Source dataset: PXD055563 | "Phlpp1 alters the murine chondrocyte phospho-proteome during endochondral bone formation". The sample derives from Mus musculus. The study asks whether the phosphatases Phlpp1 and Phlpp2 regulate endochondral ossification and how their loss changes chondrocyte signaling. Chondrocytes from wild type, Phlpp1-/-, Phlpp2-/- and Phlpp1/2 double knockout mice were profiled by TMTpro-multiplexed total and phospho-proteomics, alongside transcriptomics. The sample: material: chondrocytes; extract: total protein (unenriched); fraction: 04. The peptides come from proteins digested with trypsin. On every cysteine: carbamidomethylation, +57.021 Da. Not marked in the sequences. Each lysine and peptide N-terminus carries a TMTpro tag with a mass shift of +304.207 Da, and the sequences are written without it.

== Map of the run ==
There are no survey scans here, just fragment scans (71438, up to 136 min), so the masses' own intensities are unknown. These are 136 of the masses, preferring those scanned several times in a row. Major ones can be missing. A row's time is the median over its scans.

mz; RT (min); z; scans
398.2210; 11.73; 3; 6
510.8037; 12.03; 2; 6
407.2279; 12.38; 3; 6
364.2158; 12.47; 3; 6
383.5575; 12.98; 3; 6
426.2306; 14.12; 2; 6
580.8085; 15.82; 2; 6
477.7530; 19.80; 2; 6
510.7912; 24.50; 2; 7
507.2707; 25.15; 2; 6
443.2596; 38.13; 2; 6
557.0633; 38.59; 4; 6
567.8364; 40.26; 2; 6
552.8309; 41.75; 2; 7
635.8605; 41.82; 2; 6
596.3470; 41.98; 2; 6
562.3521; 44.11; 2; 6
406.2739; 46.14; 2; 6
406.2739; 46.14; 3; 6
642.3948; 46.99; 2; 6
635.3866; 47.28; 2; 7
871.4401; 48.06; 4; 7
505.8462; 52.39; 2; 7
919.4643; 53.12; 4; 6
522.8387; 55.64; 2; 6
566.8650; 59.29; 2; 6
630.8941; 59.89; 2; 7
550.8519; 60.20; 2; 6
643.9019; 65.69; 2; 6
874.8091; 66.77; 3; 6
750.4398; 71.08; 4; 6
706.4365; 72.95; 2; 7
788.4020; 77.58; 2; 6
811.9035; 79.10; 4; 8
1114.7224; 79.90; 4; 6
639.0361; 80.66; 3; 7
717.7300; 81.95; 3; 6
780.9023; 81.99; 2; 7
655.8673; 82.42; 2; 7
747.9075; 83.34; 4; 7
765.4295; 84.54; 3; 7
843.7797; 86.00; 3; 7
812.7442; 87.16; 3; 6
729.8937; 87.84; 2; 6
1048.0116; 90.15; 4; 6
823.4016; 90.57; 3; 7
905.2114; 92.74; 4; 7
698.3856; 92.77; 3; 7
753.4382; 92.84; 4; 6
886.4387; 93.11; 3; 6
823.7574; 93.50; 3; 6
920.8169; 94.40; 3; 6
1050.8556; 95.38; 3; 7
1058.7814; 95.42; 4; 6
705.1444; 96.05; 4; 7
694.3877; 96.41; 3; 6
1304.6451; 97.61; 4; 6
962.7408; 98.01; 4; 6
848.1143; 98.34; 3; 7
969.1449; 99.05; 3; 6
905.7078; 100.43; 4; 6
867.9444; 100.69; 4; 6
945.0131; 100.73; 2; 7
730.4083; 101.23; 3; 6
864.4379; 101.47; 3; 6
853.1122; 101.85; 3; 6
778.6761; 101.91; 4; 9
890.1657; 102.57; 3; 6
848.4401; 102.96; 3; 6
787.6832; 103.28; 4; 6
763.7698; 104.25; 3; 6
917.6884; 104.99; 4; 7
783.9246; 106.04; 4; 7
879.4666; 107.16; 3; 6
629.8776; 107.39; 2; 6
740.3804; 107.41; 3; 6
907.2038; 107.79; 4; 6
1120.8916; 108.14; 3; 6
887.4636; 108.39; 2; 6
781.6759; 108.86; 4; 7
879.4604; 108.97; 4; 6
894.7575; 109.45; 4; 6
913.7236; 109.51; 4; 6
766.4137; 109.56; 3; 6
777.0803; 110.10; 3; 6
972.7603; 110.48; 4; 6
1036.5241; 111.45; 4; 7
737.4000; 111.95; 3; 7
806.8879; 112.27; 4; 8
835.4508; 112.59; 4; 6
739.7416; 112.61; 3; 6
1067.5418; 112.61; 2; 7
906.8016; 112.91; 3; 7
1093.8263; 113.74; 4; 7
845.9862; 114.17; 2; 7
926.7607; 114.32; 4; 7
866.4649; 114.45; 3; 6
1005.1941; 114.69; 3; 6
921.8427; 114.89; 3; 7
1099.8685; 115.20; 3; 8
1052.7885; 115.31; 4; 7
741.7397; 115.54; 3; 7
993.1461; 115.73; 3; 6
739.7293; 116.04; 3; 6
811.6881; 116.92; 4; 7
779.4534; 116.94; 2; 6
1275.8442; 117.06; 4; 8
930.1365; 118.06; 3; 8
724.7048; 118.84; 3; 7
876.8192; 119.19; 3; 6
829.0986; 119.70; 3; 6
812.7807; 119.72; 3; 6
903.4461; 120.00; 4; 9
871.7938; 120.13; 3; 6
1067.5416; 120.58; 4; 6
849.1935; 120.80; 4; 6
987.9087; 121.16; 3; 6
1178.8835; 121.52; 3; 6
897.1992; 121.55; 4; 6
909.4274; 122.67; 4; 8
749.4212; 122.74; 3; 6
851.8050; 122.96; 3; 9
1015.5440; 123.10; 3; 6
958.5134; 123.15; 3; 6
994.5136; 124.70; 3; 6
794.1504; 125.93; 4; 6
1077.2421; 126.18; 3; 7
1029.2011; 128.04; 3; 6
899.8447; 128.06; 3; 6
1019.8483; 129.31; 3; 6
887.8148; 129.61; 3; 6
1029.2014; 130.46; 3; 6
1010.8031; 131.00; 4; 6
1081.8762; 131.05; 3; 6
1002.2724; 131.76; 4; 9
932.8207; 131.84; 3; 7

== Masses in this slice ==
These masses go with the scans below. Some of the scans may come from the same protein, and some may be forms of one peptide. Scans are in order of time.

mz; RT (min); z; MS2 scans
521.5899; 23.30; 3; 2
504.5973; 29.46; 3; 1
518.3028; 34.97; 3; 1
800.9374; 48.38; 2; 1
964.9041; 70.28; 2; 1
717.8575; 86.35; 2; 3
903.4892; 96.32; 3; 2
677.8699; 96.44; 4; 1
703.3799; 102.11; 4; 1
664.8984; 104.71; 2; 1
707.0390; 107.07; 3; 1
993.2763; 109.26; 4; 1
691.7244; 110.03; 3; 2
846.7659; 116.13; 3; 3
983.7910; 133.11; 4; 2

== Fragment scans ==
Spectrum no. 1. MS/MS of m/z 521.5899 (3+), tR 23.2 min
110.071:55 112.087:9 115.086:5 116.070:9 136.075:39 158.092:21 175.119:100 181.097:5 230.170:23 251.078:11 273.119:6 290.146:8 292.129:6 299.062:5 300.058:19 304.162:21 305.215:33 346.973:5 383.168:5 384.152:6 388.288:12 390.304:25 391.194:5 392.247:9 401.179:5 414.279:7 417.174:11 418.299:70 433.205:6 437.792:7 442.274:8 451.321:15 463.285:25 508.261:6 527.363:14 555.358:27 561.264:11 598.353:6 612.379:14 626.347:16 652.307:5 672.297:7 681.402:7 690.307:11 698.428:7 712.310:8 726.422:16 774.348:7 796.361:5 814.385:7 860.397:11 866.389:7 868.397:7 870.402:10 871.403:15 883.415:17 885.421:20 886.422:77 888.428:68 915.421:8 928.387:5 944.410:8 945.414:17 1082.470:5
Proposed peptide: LHGNM(ox)EQEER (prob. 99%)
Source protein: ATP-dependent DNA helicase DDX31 (Ddx31, Q6NZQ2)
Peak identities: 110.071 is imm H, 112.087 is imm R-NH3, 158.092 is y1-NH3, 175.119 is y1, 304.162 is y2, 305.215 is cleaved tag, 390.304 is a1, 418.299 is b1, 433.205 is y3, 527.363 is a2, 555.358 is b2, 561.264 is y4, 612.379 is b3, 672.297 is y5-H2O, 690.307 is y5, 698.428 is a4, 726.422 is b4, 944.410 is y8-CH4SO

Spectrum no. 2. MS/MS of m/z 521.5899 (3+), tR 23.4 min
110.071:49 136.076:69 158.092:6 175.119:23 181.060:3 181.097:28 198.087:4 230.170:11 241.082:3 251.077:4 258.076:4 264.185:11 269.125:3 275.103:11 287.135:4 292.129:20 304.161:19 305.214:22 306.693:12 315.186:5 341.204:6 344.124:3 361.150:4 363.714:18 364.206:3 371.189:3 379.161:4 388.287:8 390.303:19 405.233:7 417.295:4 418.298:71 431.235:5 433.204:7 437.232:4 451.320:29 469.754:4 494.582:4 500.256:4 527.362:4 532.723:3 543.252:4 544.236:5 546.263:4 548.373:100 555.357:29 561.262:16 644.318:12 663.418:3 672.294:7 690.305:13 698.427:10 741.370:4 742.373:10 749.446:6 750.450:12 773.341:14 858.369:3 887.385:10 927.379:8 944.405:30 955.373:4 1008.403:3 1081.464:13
Same precursor as scan 1 and at about the same time. Shared peaks include scan 1's b1, b2, y1, y2, y3, y4 and y5.
Proposed peptide: LHGNM(ox)EQEER (prob. 99%)
Source protein: ATP-dependent DNA helicase DDX31 (Ddx31, Q6NZQ2)
Peak identities: 110.071 is imm H, 158.092 is y1-NH3, 175.119 is y1, 287.135 is y2-NH3, 304.161 is y2, 305.214 is cleaved tag, 306.693 is b3++, 363.714 is b4++, 390.303 is a1, 418.298 is b1, 433.204 is y3, 437.232 is b5++, 500.256 is p-CH4SO+++, 527.362 is a2, 543.252 is y4-H2O, 544.236 is y4-NH3, 555.357 is b2, 561.262 is y4, 672.294 is y5-H2O, 690.305 is y5, 773.341 is y6-CH4SO, 887.385 is y7-CH4SO, 944.405 is y8-CH4SO, 1008.403 is y8, 1081.464 is y9-CH4SO

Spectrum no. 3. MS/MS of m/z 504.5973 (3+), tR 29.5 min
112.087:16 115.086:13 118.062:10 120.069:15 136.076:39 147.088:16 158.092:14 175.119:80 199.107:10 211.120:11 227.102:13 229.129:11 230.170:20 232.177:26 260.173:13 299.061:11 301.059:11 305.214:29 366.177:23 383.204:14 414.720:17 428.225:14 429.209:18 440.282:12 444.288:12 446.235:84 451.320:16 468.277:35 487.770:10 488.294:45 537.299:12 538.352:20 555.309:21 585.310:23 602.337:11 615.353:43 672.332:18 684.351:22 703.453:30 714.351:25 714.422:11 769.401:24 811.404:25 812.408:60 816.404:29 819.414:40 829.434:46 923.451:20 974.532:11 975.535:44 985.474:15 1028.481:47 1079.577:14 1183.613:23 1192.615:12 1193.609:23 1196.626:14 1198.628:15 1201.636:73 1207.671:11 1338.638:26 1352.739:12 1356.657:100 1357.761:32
Proposed peptide: YSEPERPSSR (prob. 99%)
Source protein: Protein transport protein Sec16A (Sec16a, E9QAT4)
Peak identities: 112.087 is imm R-NH3, 136.076 is imm Y, 158.092 is y1-NH3, 175.119 is y1, 305.214 is cleaved tag, 383.204 is internal-PER, 414.720 is y7++, 428.225 is y4-H2O, 429.209 is y4-NH3, 440.282 is a1, 446.235 is y4, 468.277 is b1, 537.299 is b2-H2O, 555.309 is b2, 585.310 is y5-NH3, 602.337 is y5, 684.351 is b3, 714.351 is y6-NH3, 811.404 is y7-NH3

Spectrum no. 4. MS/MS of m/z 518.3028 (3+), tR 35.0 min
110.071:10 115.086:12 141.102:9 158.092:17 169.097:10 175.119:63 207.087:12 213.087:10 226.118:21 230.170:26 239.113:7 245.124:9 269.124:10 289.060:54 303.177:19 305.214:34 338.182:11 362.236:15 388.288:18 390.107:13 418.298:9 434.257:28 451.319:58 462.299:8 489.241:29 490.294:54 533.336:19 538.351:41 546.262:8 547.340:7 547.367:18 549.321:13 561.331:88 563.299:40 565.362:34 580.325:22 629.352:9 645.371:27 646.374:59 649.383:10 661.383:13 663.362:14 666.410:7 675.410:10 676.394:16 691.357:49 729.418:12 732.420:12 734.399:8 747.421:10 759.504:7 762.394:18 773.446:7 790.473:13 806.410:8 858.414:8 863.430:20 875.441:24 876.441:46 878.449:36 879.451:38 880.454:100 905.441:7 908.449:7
Proposed peptide: GQAPAGTQSK (prob. 99%)
Source protein: Protein transport protein Sec16A (Sec16a, E9QAT4)
Peak identities: 226.118 is internal-PAG, 305.214 is cleaved tag, 362.236 is b1, 451.319 is y1, 462.299 is a2, 490.294 is b2, 533.336 is a3, 538.351 is y2, 561.331 is b3, 649.383 is y3-NH3, 666.410 is y3, 729.418 is b5

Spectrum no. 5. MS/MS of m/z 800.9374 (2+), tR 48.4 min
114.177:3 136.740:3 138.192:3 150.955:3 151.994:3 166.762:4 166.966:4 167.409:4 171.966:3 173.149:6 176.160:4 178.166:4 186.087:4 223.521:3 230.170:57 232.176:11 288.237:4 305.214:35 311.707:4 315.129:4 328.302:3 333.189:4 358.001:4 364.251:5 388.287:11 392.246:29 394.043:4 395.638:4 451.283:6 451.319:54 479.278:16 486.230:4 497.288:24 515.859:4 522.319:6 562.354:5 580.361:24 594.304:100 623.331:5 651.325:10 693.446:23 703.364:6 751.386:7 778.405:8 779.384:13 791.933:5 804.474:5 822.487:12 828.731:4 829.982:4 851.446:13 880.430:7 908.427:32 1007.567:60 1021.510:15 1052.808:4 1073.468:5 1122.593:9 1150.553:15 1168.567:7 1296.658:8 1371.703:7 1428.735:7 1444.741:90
Proposed peptide: SSN(deam)GQELEK (prob. 99%)
Source protein: E3 ubiquitin-protein ligase HUWE1 (Huwe1, Q7TMY8)
Peak identities: 186.087 is internal-GQ, 305.214 is cleaved tag, 315.129 is internal-GQE, 364.251 is a1, 392.246 is b1, 451.283 is a2, 451.319 is y1, 479.278 is b2, 562.354 is y2-H2O, 580.361 is y2, 594.304 is b3, 623.331 is a4, 651.325 is b4, 693.446 is y3, 751.386 is a5, 779.384 is b5, 791.933 is p-H2O++, 804.474 is y4-H2O, 822.487 is y4, 880.430 is a6, 908.427 is b6, 1007.567 is y6, 1021.510 is b7, 1122.593 is y7, 1150.553 is b8

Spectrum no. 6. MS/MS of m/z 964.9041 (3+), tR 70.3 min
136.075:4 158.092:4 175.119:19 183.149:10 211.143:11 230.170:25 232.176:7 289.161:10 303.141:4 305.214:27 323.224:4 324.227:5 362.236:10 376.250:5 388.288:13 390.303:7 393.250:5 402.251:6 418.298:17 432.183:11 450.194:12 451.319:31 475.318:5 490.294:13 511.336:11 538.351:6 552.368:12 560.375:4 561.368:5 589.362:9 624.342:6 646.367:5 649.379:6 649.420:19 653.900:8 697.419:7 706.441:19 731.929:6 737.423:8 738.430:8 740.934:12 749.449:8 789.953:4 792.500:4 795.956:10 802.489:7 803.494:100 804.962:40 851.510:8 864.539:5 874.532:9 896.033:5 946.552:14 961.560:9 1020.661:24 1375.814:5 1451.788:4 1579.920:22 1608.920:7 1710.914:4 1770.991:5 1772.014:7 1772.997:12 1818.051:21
Proposed peptide: GQVKPSTSSQPILSAPGPTK (prob. 99%)
Source protein: E3 ubiquitin-protein ligase HECTD1 (Hectd1, Q69ZR2)
Peak identities: 183.149 is internal-PI-CO, 211.143 is internal-PI, 305.214 is cleaved tag, 324.227 is internal-PIL, 362.236 is b1, 393.250 is y5-H2O++, 402.251 is y5++, 451.319 is y1, 490.294 is b2, 511.336 is b4++, 552.368 is y2, 561.368 is a3, 589.362 is b3, 649.420 is y3, 653.900 is b7++, 697.419 is b8++, 706.441 is y4, 731.929 is b9-H2O++, 740.934 is b9++, 795.956 is b10-H2O++, 803.494 is y5, 804.962 is b10++, 874.532 is y6, 961.560 is y7, 1375.814 is b8-H2O, 1608.920 is b10

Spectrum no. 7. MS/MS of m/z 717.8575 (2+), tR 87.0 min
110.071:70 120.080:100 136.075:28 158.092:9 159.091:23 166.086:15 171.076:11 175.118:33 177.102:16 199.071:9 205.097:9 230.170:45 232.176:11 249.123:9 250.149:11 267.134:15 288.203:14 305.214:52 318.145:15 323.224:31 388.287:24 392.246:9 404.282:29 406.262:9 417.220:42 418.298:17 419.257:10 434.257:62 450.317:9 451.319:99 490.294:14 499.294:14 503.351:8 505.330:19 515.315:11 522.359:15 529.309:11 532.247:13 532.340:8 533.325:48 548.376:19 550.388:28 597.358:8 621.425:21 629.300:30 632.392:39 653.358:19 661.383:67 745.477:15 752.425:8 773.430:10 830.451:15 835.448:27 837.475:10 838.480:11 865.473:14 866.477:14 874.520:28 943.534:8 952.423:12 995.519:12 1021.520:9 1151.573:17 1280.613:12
Proposed peptide: no reliable match

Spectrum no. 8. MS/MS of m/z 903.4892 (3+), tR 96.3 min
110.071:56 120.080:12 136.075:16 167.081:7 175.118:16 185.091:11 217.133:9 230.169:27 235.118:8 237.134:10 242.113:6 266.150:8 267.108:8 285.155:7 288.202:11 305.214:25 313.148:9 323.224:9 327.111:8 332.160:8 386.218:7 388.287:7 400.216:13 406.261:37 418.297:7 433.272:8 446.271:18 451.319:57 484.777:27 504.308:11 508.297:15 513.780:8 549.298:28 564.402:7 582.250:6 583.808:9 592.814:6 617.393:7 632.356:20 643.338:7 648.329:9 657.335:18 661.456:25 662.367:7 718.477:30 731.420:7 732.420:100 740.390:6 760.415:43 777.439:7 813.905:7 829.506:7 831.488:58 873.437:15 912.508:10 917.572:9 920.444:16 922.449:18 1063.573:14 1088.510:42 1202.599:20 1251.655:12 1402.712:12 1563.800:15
Proposed peptide: GAALDVHESEPFSFAQGPLK (prob. 99%)
Source protein: C-terminal-binding protein 2 (Ctbp2, P56546)
Peak identities: 110.071 is imm H, 120.080 is imm F, 237.134 is internal-VH, 267.108 is internal-HE, 305.214 is cleaved tag, 332.160 is internal-PFS, 433.272 is b2, 451.319 is y1, 484.777 is b7++, 504.308 is b3, 549.298 is b8++, 564.402 is y2, 583.808 is b9-H2O++, 592.814 is b9++, 617.393 is b4, 648.329 is b10-H2O++, 657.335 is b10++, 661.456 is y3, 718.477 is y4, 732.420 is b5, 813.905 is b13-H2O++, 829.506 is y5-NH3, 831.488 is b6, 917.572 is y6

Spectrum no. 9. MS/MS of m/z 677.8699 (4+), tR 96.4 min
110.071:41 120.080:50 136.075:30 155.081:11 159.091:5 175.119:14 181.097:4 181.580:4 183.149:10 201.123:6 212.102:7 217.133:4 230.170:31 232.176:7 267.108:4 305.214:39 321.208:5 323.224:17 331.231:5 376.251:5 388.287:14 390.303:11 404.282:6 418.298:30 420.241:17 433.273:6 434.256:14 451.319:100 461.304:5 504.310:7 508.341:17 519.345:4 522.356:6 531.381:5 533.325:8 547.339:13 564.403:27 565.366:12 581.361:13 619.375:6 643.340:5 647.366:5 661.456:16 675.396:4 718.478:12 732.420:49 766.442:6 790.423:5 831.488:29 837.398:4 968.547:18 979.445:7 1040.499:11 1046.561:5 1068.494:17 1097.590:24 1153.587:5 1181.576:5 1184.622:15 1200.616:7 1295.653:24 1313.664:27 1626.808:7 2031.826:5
Same neutral mass as scan 8, at another charge and at about the same time. Recurring here: scan 8's b2, b3, b5, b6, y1, y2, y3 and y4.
Proposed peptide: GAALDVHESEPFSFAQGPLK (prob. 99%)
Source protein: C-terminal-binding protein 2 (Ctbp2, P56546)
Peak identities: 110.071 is imm H, 120.080 is imm F, 155.081 is internal-GP, 267.108 is internal-HE, 305.214 is cleaved tag, 331.231 is y3++, 433.273 is b2, 451.319 is y1, 504.310 is b3, 564.403 is y2, 661.456 is y3, 718.478 is y4, 732.420 is b5, 831.488 is b6, 968.547 is b7, 1097.590 is b8, 1184.622 is b9, 1295.653 is b10-H2O, 1313.664 is b10, 1626.808 is b13-H2O

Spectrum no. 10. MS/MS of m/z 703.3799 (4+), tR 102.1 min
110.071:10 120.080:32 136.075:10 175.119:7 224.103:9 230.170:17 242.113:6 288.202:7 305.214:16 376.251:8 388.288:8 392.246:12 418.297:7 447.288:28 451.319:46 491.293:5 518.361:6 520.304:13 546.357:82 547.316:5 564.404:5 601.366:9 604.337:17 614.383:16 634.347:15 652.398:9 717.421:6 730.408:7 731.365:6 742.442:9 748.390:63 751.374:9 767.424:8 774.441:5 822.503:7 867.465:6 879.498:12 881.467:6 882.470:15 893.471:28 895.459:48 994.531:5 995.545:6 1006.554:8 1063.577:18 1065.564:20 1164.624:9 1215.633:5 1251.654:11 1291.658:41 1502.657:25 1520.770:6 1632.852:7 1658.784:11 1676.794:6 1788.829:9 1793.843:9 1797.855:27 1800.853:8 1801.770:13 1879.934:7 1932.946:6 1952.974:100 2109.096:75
Proposed peptide: SQNNFVAILDLPEGEHQYK (prob. 99%)
Source protein: 5'-AMP-activated protein kinase subunit beta-1 (Prkab1, Q9R078)
Peak identities: 110.071 is imm H, 120.080 is imm F, 136.075 is imm Y, 305.214 is cleaved tag, 392.246 is b1, 451.319 is y1, 520.304 is b2, 614.383 is y2, 634.347 is b3, 731.365 is b4-NH3, 742.442 is y3, 748.390 is b4, 867.465 is a5, 879.498 is y4, 895.459 is b5, 994.531 is b6, 1065.564 is b7, 1291.658 is y8, 1632.852 is y11
Likely interfering peptide: AAVPSGASTGIYEALELR [z=3] - 175.119 is y1, 288.202 is y2, 447.288 is b2, 546.357 is b3, 601.366 is y5, 730.408 is y6, 893.471 is y7, 1006.554 is y8, 1063.577 is y9, 1164.624 is y10, 1251.654 is y11

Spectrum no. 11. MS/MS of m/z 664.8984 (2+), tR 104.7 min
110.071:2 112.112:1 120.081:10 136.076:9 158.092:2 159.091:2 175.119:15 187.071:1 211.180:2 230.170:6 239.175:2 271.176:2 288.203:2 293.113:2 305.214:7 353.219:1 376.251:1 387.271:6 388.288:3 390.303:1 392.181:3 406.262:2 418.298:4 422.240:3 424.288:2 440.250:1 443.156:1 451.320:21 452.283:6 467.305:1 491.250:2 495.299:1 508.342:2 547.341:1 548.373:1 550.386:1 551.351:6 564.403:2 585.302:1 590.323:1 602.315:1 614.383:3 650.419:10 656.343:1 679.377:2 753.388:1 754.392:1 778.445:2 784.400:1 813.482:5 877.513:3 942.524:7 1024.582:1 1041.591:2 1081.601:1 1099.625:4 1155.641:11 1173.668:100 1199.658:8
Proposed peptide: FVVYEVLR (prob. 99%)
Source protein: UDP-N-acetylhexosamine pyrophosphorylase (Uap1, Q91YN5)
Peak identities: 120.081 is imm F, 136.076 is imm Y, 158.092 is y1-NH3, 175.119 is y1, 271.176 is y2-NH3, 288.203 is y2, 305.214 is cleaved tag, 387.271 is y3, 392.181 is internal-VYE, 424.288 is a1, 452.283 is b1, 491.250 is internal-VVYE, 551.351 is b2, 650.419 is b3, 679.377 is y5, 778.445 is y6, 813.482 is b4, 877.513 is y7, 942.524 is b5, 1041.591 is b6

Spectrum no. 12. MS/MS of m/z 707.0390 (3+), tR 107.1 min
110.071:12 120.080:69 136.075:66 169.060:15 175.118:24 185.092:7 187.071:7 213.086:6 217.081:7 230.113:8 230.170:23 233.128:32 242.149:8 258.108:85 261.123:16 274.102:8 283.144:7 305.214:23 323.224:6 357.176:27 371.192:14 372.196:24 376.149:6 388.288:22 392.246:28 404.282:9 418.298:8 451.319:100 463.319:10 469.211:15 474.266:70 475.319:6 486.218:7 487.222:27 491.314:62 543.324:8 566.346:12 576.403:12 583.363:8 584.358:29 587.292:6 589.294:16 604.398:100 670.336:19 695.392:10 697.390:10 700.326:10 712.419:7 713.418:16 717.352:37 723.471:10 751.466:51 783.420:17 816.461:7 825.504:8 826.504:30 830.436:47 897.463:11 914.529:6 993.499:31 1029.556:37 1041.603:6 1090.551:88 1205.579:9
Proposed peptide: SVIFYDPYLQDGIER (prob. 99%)
Source protein: C-terminal-binding protein 2 (Ctbp2, P56546)
Peak identities: 120.080 is imm F, 136.075 is imm Y, 175.118 is y1, 185.092 is internal-DP-CO, 213.086 is internal-DP, 233.128 is internal-PY-CO, 242.149 is internal-LQ, 261.123 is internal-PY, 305.214 is cleaved tag, 357.176 is internal-LQD, 376.149 is internal-YDP, 392.246 is b1, 463.319 is a2, 474.266 is y4, 491.314 is b2, 576.403 is a3, 589.294 is y5, 604.398 is b3, 700.326 is y6-NH3, 717.352 is y6, 723.471 is a4, 751.466 is b4, 830.436 is y7, 914.529 is b5, 993.499 is y8, 1029.556 is b6, 1090.551 is y9, 1205.579 is y10

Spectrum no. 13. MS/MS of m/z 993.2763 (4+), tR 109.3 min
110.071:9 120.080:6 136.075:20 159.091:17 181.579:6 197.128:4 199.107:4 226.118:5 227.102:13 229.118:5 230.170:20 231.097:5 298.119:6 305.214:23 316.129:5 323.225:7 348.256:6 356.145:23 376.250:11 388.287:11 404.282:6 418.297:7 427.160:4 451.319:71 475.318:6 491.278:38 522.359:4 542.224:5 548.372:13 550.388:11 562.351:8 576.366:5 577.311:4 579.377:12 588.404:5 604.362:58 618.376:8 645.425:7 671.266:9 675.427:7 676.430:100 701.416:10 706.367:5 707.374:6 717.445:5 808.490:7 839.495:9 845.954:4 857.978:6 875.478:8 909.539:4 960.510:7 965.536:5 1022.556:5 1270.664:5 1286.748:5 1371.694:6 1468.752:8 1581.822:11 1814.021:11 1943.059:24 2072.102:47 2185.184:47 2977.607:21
Proposed peptide: ADLPPPEEEKVEEIPEEWELYYPQK (prob. 99%)
Source protein: Evolutionarily conserved signaling intermediate in Toll pathway, mitochondrial (Ecsit, Q9QZH6)
Peak identities: 136.075 is imm Y, 159.091 is imm W, 199.107 is internal-PE-CO, 226.118 is internal-PQ, 227.102 is internal-PE, 229.118 is internal-DL, 298.119 is internal-EW-H2O, 305.214 is cleaved tag, 316.129 is internal-EW, 348.256 is a1, 356.145 is internal-PEE, 376.250 is b1, 451.319 is y1, 491.278 is b2, 542.224 is internal-PEEW, 562.351 is y2-NH3, 576.366 is a3, 579.377 is y2, 604.362 is b3, 671.266 is internal-PEEWE, 676.430 is y3, 701.416 is b4, 707.374 is y8-NH3++, 839.495 is y4, 857.978 is b10++, 1270.664 is b17++, 1814.021 is b11, 1943.059 is b12, 2072.102 is b13, 2185.184 is b14

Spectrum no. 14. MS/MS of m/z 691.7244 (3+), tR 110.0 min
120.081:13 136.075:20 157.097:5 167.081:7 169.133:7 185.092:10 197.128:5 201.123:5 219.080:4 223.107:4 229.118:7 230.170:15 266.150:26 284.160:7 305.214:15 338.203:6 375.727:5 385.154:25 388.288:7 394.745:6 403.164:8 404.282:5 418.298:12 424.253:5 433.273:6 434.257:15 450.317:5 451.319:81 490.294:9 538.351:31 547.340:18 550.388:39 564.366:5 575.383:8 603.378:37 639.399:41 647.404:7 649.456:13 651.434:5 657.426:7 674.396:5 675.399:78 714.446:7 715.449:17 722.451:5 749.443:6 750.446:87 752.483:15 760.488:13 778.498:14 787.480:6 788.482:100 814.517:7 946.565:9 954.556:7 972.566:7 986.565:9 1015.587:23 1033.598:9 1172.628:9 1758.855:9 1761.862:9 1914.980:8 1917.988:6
Proposed peptide: ELQLPSMSMLTSK (prob. 99%)
Source protein: E3 ubiquitin-protein ligase HUWE1 (Huwe1, Q7TMY8)
Peak identities: 157.097 is internal-PS-CO, 167.081 is internal-PS-H2O, 185.092 is internal-PS, 219.080 is internal-SM, 305.214 is cleaved tag, 403.164 is internal-PSMS, 434.257 is b1, 451.319 is y1, 538.351 is y2, 547.340 is b2, 639.399 is y3, 647.404 is a3, 675.399 is b3, 752.483 is y4, 760.488 is a4, 788.482 is b4, 954.556 is b6-H2O, 972.566 is b6, 1172.628 is b8-H2O
Likely interfering peptide: QGIFPVSYVEVVK [z=3] - 490.294 is b2, 550.388 is y2, 603.378 is b3, 649.456 is y3, 750.446 is b4, 778.498 is y4, 946.565 is b6, 1033.598 is b7

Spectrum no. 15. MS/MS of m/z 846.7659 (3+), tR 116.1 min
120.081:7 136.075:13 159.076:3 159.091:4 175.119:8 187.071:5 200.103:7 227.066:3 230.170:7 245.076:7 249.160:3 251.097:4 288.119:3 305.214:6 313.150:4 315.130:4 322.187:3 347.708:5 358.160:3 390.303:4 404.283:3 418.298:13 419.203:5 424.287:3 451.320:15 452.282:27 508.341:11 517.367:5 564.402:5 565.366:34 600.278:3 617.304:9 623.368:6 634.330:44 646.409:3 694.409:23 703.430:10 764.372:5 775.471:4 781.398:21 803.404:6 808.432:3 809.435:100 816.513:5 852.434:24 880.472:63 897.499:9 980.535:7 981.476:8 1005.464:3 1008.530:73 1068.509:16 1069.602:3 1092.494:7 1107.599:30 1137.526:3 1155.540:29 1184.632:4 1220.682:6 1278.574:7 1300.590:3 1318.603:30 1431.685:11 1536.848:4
Proposed peptide: LVEGLQGQMWSSDWAEELR (prob. 90%)
Source protein: 2-hydroxyacyl-CoA lyase 2 (Ilvbl, Q8BU33)
Peak identities: 159.091 is imm W, 175.119 is y1, 305.214 is cleaved tag, 390.303 is a1, 418.298 is b1, 517.367 is b2, 646.409 is b3, 703.430 is b4, 803.404 is y6, 816.513 is b5, 1005.464 is y8, 1092.494 is y9, 1278.574 is y10

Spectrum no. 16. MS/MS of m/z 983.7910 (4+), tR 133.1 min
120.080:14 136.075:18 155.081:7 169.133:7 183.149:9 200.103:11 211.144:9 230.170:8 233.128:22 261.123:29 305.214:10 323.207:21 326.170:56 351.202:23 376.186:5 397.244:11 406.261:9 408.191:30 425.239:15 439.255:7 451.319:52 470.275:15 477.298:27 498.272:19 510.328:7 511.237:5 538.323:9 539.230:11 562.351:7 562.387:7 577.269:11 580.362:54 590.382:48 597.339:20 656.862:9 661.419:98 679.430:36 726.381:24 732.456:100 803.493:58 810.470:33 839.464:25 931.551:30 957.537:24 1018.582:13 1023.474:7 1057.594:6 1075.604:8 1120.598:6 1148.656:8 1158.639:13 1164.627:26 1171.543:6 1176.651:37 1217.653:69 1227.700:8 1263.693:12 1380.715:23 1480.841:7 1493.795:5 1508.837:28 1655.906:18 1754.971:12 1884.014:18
Proposed peptide: TAIAAAQSGTPGPVFVELPLDVLYPYFMVEK (prob. 99%)
Source protein: 2-hydroxyacyl-CoA lyase 2 (Ilvbl, Q8BU33)
Peak identities: 120.080 is imm F, 136.075 is imm Y, 155.081 is internal-PG, 183.149 is internal-LP-CO, 200.103 is internal-AQ, 211.144 is internal-LP, 233.128 is internal-YP-CO, 261.123 is internal-YP, 305.214 is cleaved tag, 326.170 is internal-PLD, 351.202 is internal-PGPV, 376.186 is internal-FVE, 406.261 is b1, 408.191 is internal-PYF, 425.239 is internal-PLDV, 439.255 is internal-VELP, 451.319 is y1, 477.298 is b2, 498.272 is internal-PGPVF, 538.323 is internal-PLDVL, 539.230 is internal-PYFM, 562.351 is y2-H2O, 562.387 is a3, 580.362 is y2, 590.382 is b3, 597.339 is internal-PGPVFV, 661.419 is b4, 679.430 is y3, 732.456 is b5, 803.493 is b6, 810.470 is y4, 931.551 is b7, 957.537 is y5, 1018.582 is b8, 1057.594 is b9-H2O, 1075.604 is b9, 1120.598 is y6, 1148.656 is a10, 1158.639 is b10-H2O, 1176.651 is b10, 1217.653 is y7, 1380.715 is y8, 1493.795 is y9, 1508.837 is b14-H2O, 1655.906 is b15-H2O, 1754.971 is b16-H2O, 1884.014 is b17-H2O

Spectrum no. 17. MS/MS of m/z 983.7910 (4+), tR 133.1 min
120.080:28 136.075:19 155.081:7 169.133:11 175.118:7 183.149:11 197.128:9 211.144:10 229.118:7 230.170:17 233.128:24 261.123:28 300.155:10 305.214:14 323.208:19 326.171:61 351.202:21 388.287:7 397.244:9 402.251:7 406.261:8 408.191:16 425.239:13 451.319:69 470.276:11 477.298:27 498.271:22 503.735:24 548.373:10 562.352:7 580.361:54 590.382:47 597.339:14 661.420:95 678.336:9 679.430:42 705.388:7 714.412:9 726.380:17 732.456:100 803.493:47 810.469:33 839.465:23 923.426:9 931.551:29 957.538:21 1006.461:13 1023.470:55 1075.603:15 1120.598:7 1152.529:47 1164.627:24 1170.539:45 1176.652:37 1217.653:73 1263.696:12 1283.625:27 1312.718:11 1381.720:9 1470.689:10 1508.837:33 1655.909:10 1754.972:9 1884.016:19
The same precursor as scan 16 and at about the same time. The peaks in common include that scan's b10, y1, y2, y3, y4, y5, y6 and y7.
Proposed peptide: TAIAAAQSGTPGPVFVELPLDVLYPYFMVEK (prob. 99%)
Source protein: 2-hydroxyacyl-CoA lyase 2 (Ilvbl, Q8BU33)
Peak identities: 120.080 is imm F, 136.075 is imm Y, 155.081 is internal-PG, 169.133 is internal-PV-CO, 183.149 is internal-LP-CO, 197.128 is internal-PV, 211.144 is internal-LP, 229.118 is internal-VE, 233.128 is internal-YP-CO, 261.123 is internal-YP, 305.214 is cleaved tag, 326.171 is internal-PLD, 351.202 is internal-PGPV, 406.261 is b1, 408.191 is internal-PYF, 425.239 is internal-PLDV, 451.319 is y1, 477.298 is b2, 498.271 is internal-PGPVF, 562.352 is y2-H2O, 580.361 is y2, 590.382 is b3, 597.339 is internal-PGPVFV, 661.420 is b4, 679.430 is y3, 732.456 is b5, 803.493 is b6, 810.469 is y4, 931.551 is b7, 957.538 is y5, 1075.603 is b9, 1120.598 is y6, 1176.652 is b10, 1217.653 is y7, 1312.718 is b12-H2O, 1508.837 is b14-H2O, 1655.909 is b15-H2O, 1754.972 is b16-H2O, 1884.016 is b17-H2O

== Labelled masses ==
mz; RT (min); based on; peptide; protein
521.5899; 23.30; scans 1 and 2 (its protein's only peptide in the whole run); LHGNM(ox)EQEER; Ddx31 (rests on one peptide)
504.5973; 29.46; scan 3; YSEPERPSSR; Sec16a
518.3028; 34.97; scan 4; GQAPAGTQSK; Sec16a
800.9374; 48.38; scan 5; SSN(deam)GQELEK; Huwe1
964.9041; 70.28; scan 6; GQVKPSTSSQPILSAPGPTK; Hectd1
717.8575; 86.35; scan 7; no label; -
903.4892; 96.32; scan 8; GAALDVHESEPFSFAQGPLK; Ctbp2
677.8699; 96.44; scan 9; GAALDVHESEPFSFAQGPLK; Ctbp2
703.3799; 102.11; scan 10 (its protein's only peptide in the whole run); SQNNFVAILDLPEGEHQYK; Prkab1 (rests on one peptide)
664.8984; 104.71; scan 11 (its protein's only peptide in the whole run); FVVYEVLR; Uap1 (rests on one peptide)
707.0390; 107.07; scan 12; SVIFYDPYLQDGIER; Ctbp2
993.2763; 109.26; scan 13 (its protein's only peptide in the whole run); ADLPPPEEEKVEEIPEEWELYYPQK; Ecsit (rests on one peptide)
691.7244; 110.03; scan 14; ELQLPSMSMLTSK; Huwe1
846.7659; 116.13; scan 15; LVEGLQGQMWSSDWAEELR; Ilvbl
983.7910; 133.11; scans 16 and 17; TAIAAAQSGTPGPVFVELPLDVLYPYFMVEK; Ilvbl

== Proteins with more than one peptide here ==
- Scans 3 and 4: 2 peptides of Protein transport protein Sec16A (Sec16a, E9QAT4). These scans cover residues 1231-1240 and 2267-2276 of its 2357 residues.
- Scans 5 and 14: 2 peptides of E3 ubiquitin-protein ligase HUWE1 (Huwe1, Q7TMY8). These scans cover residues 1694-1702 and 3705-3717 of its 4377 residues.
- Scans 8, 9 and 12: 2 peptides of C-terminal-binding protein 2 (Ctbp2, P56546). These scans cover residues 205-219 and 292-311 of its 445 residues.
- Scans 15, 16 and 17: 2 peptides of 2-hydroxyacyl-CoA lyase 2 (Ilvbl, Q8BU33). These scans cover residues 191-221 and 405-423 of its 632 residues.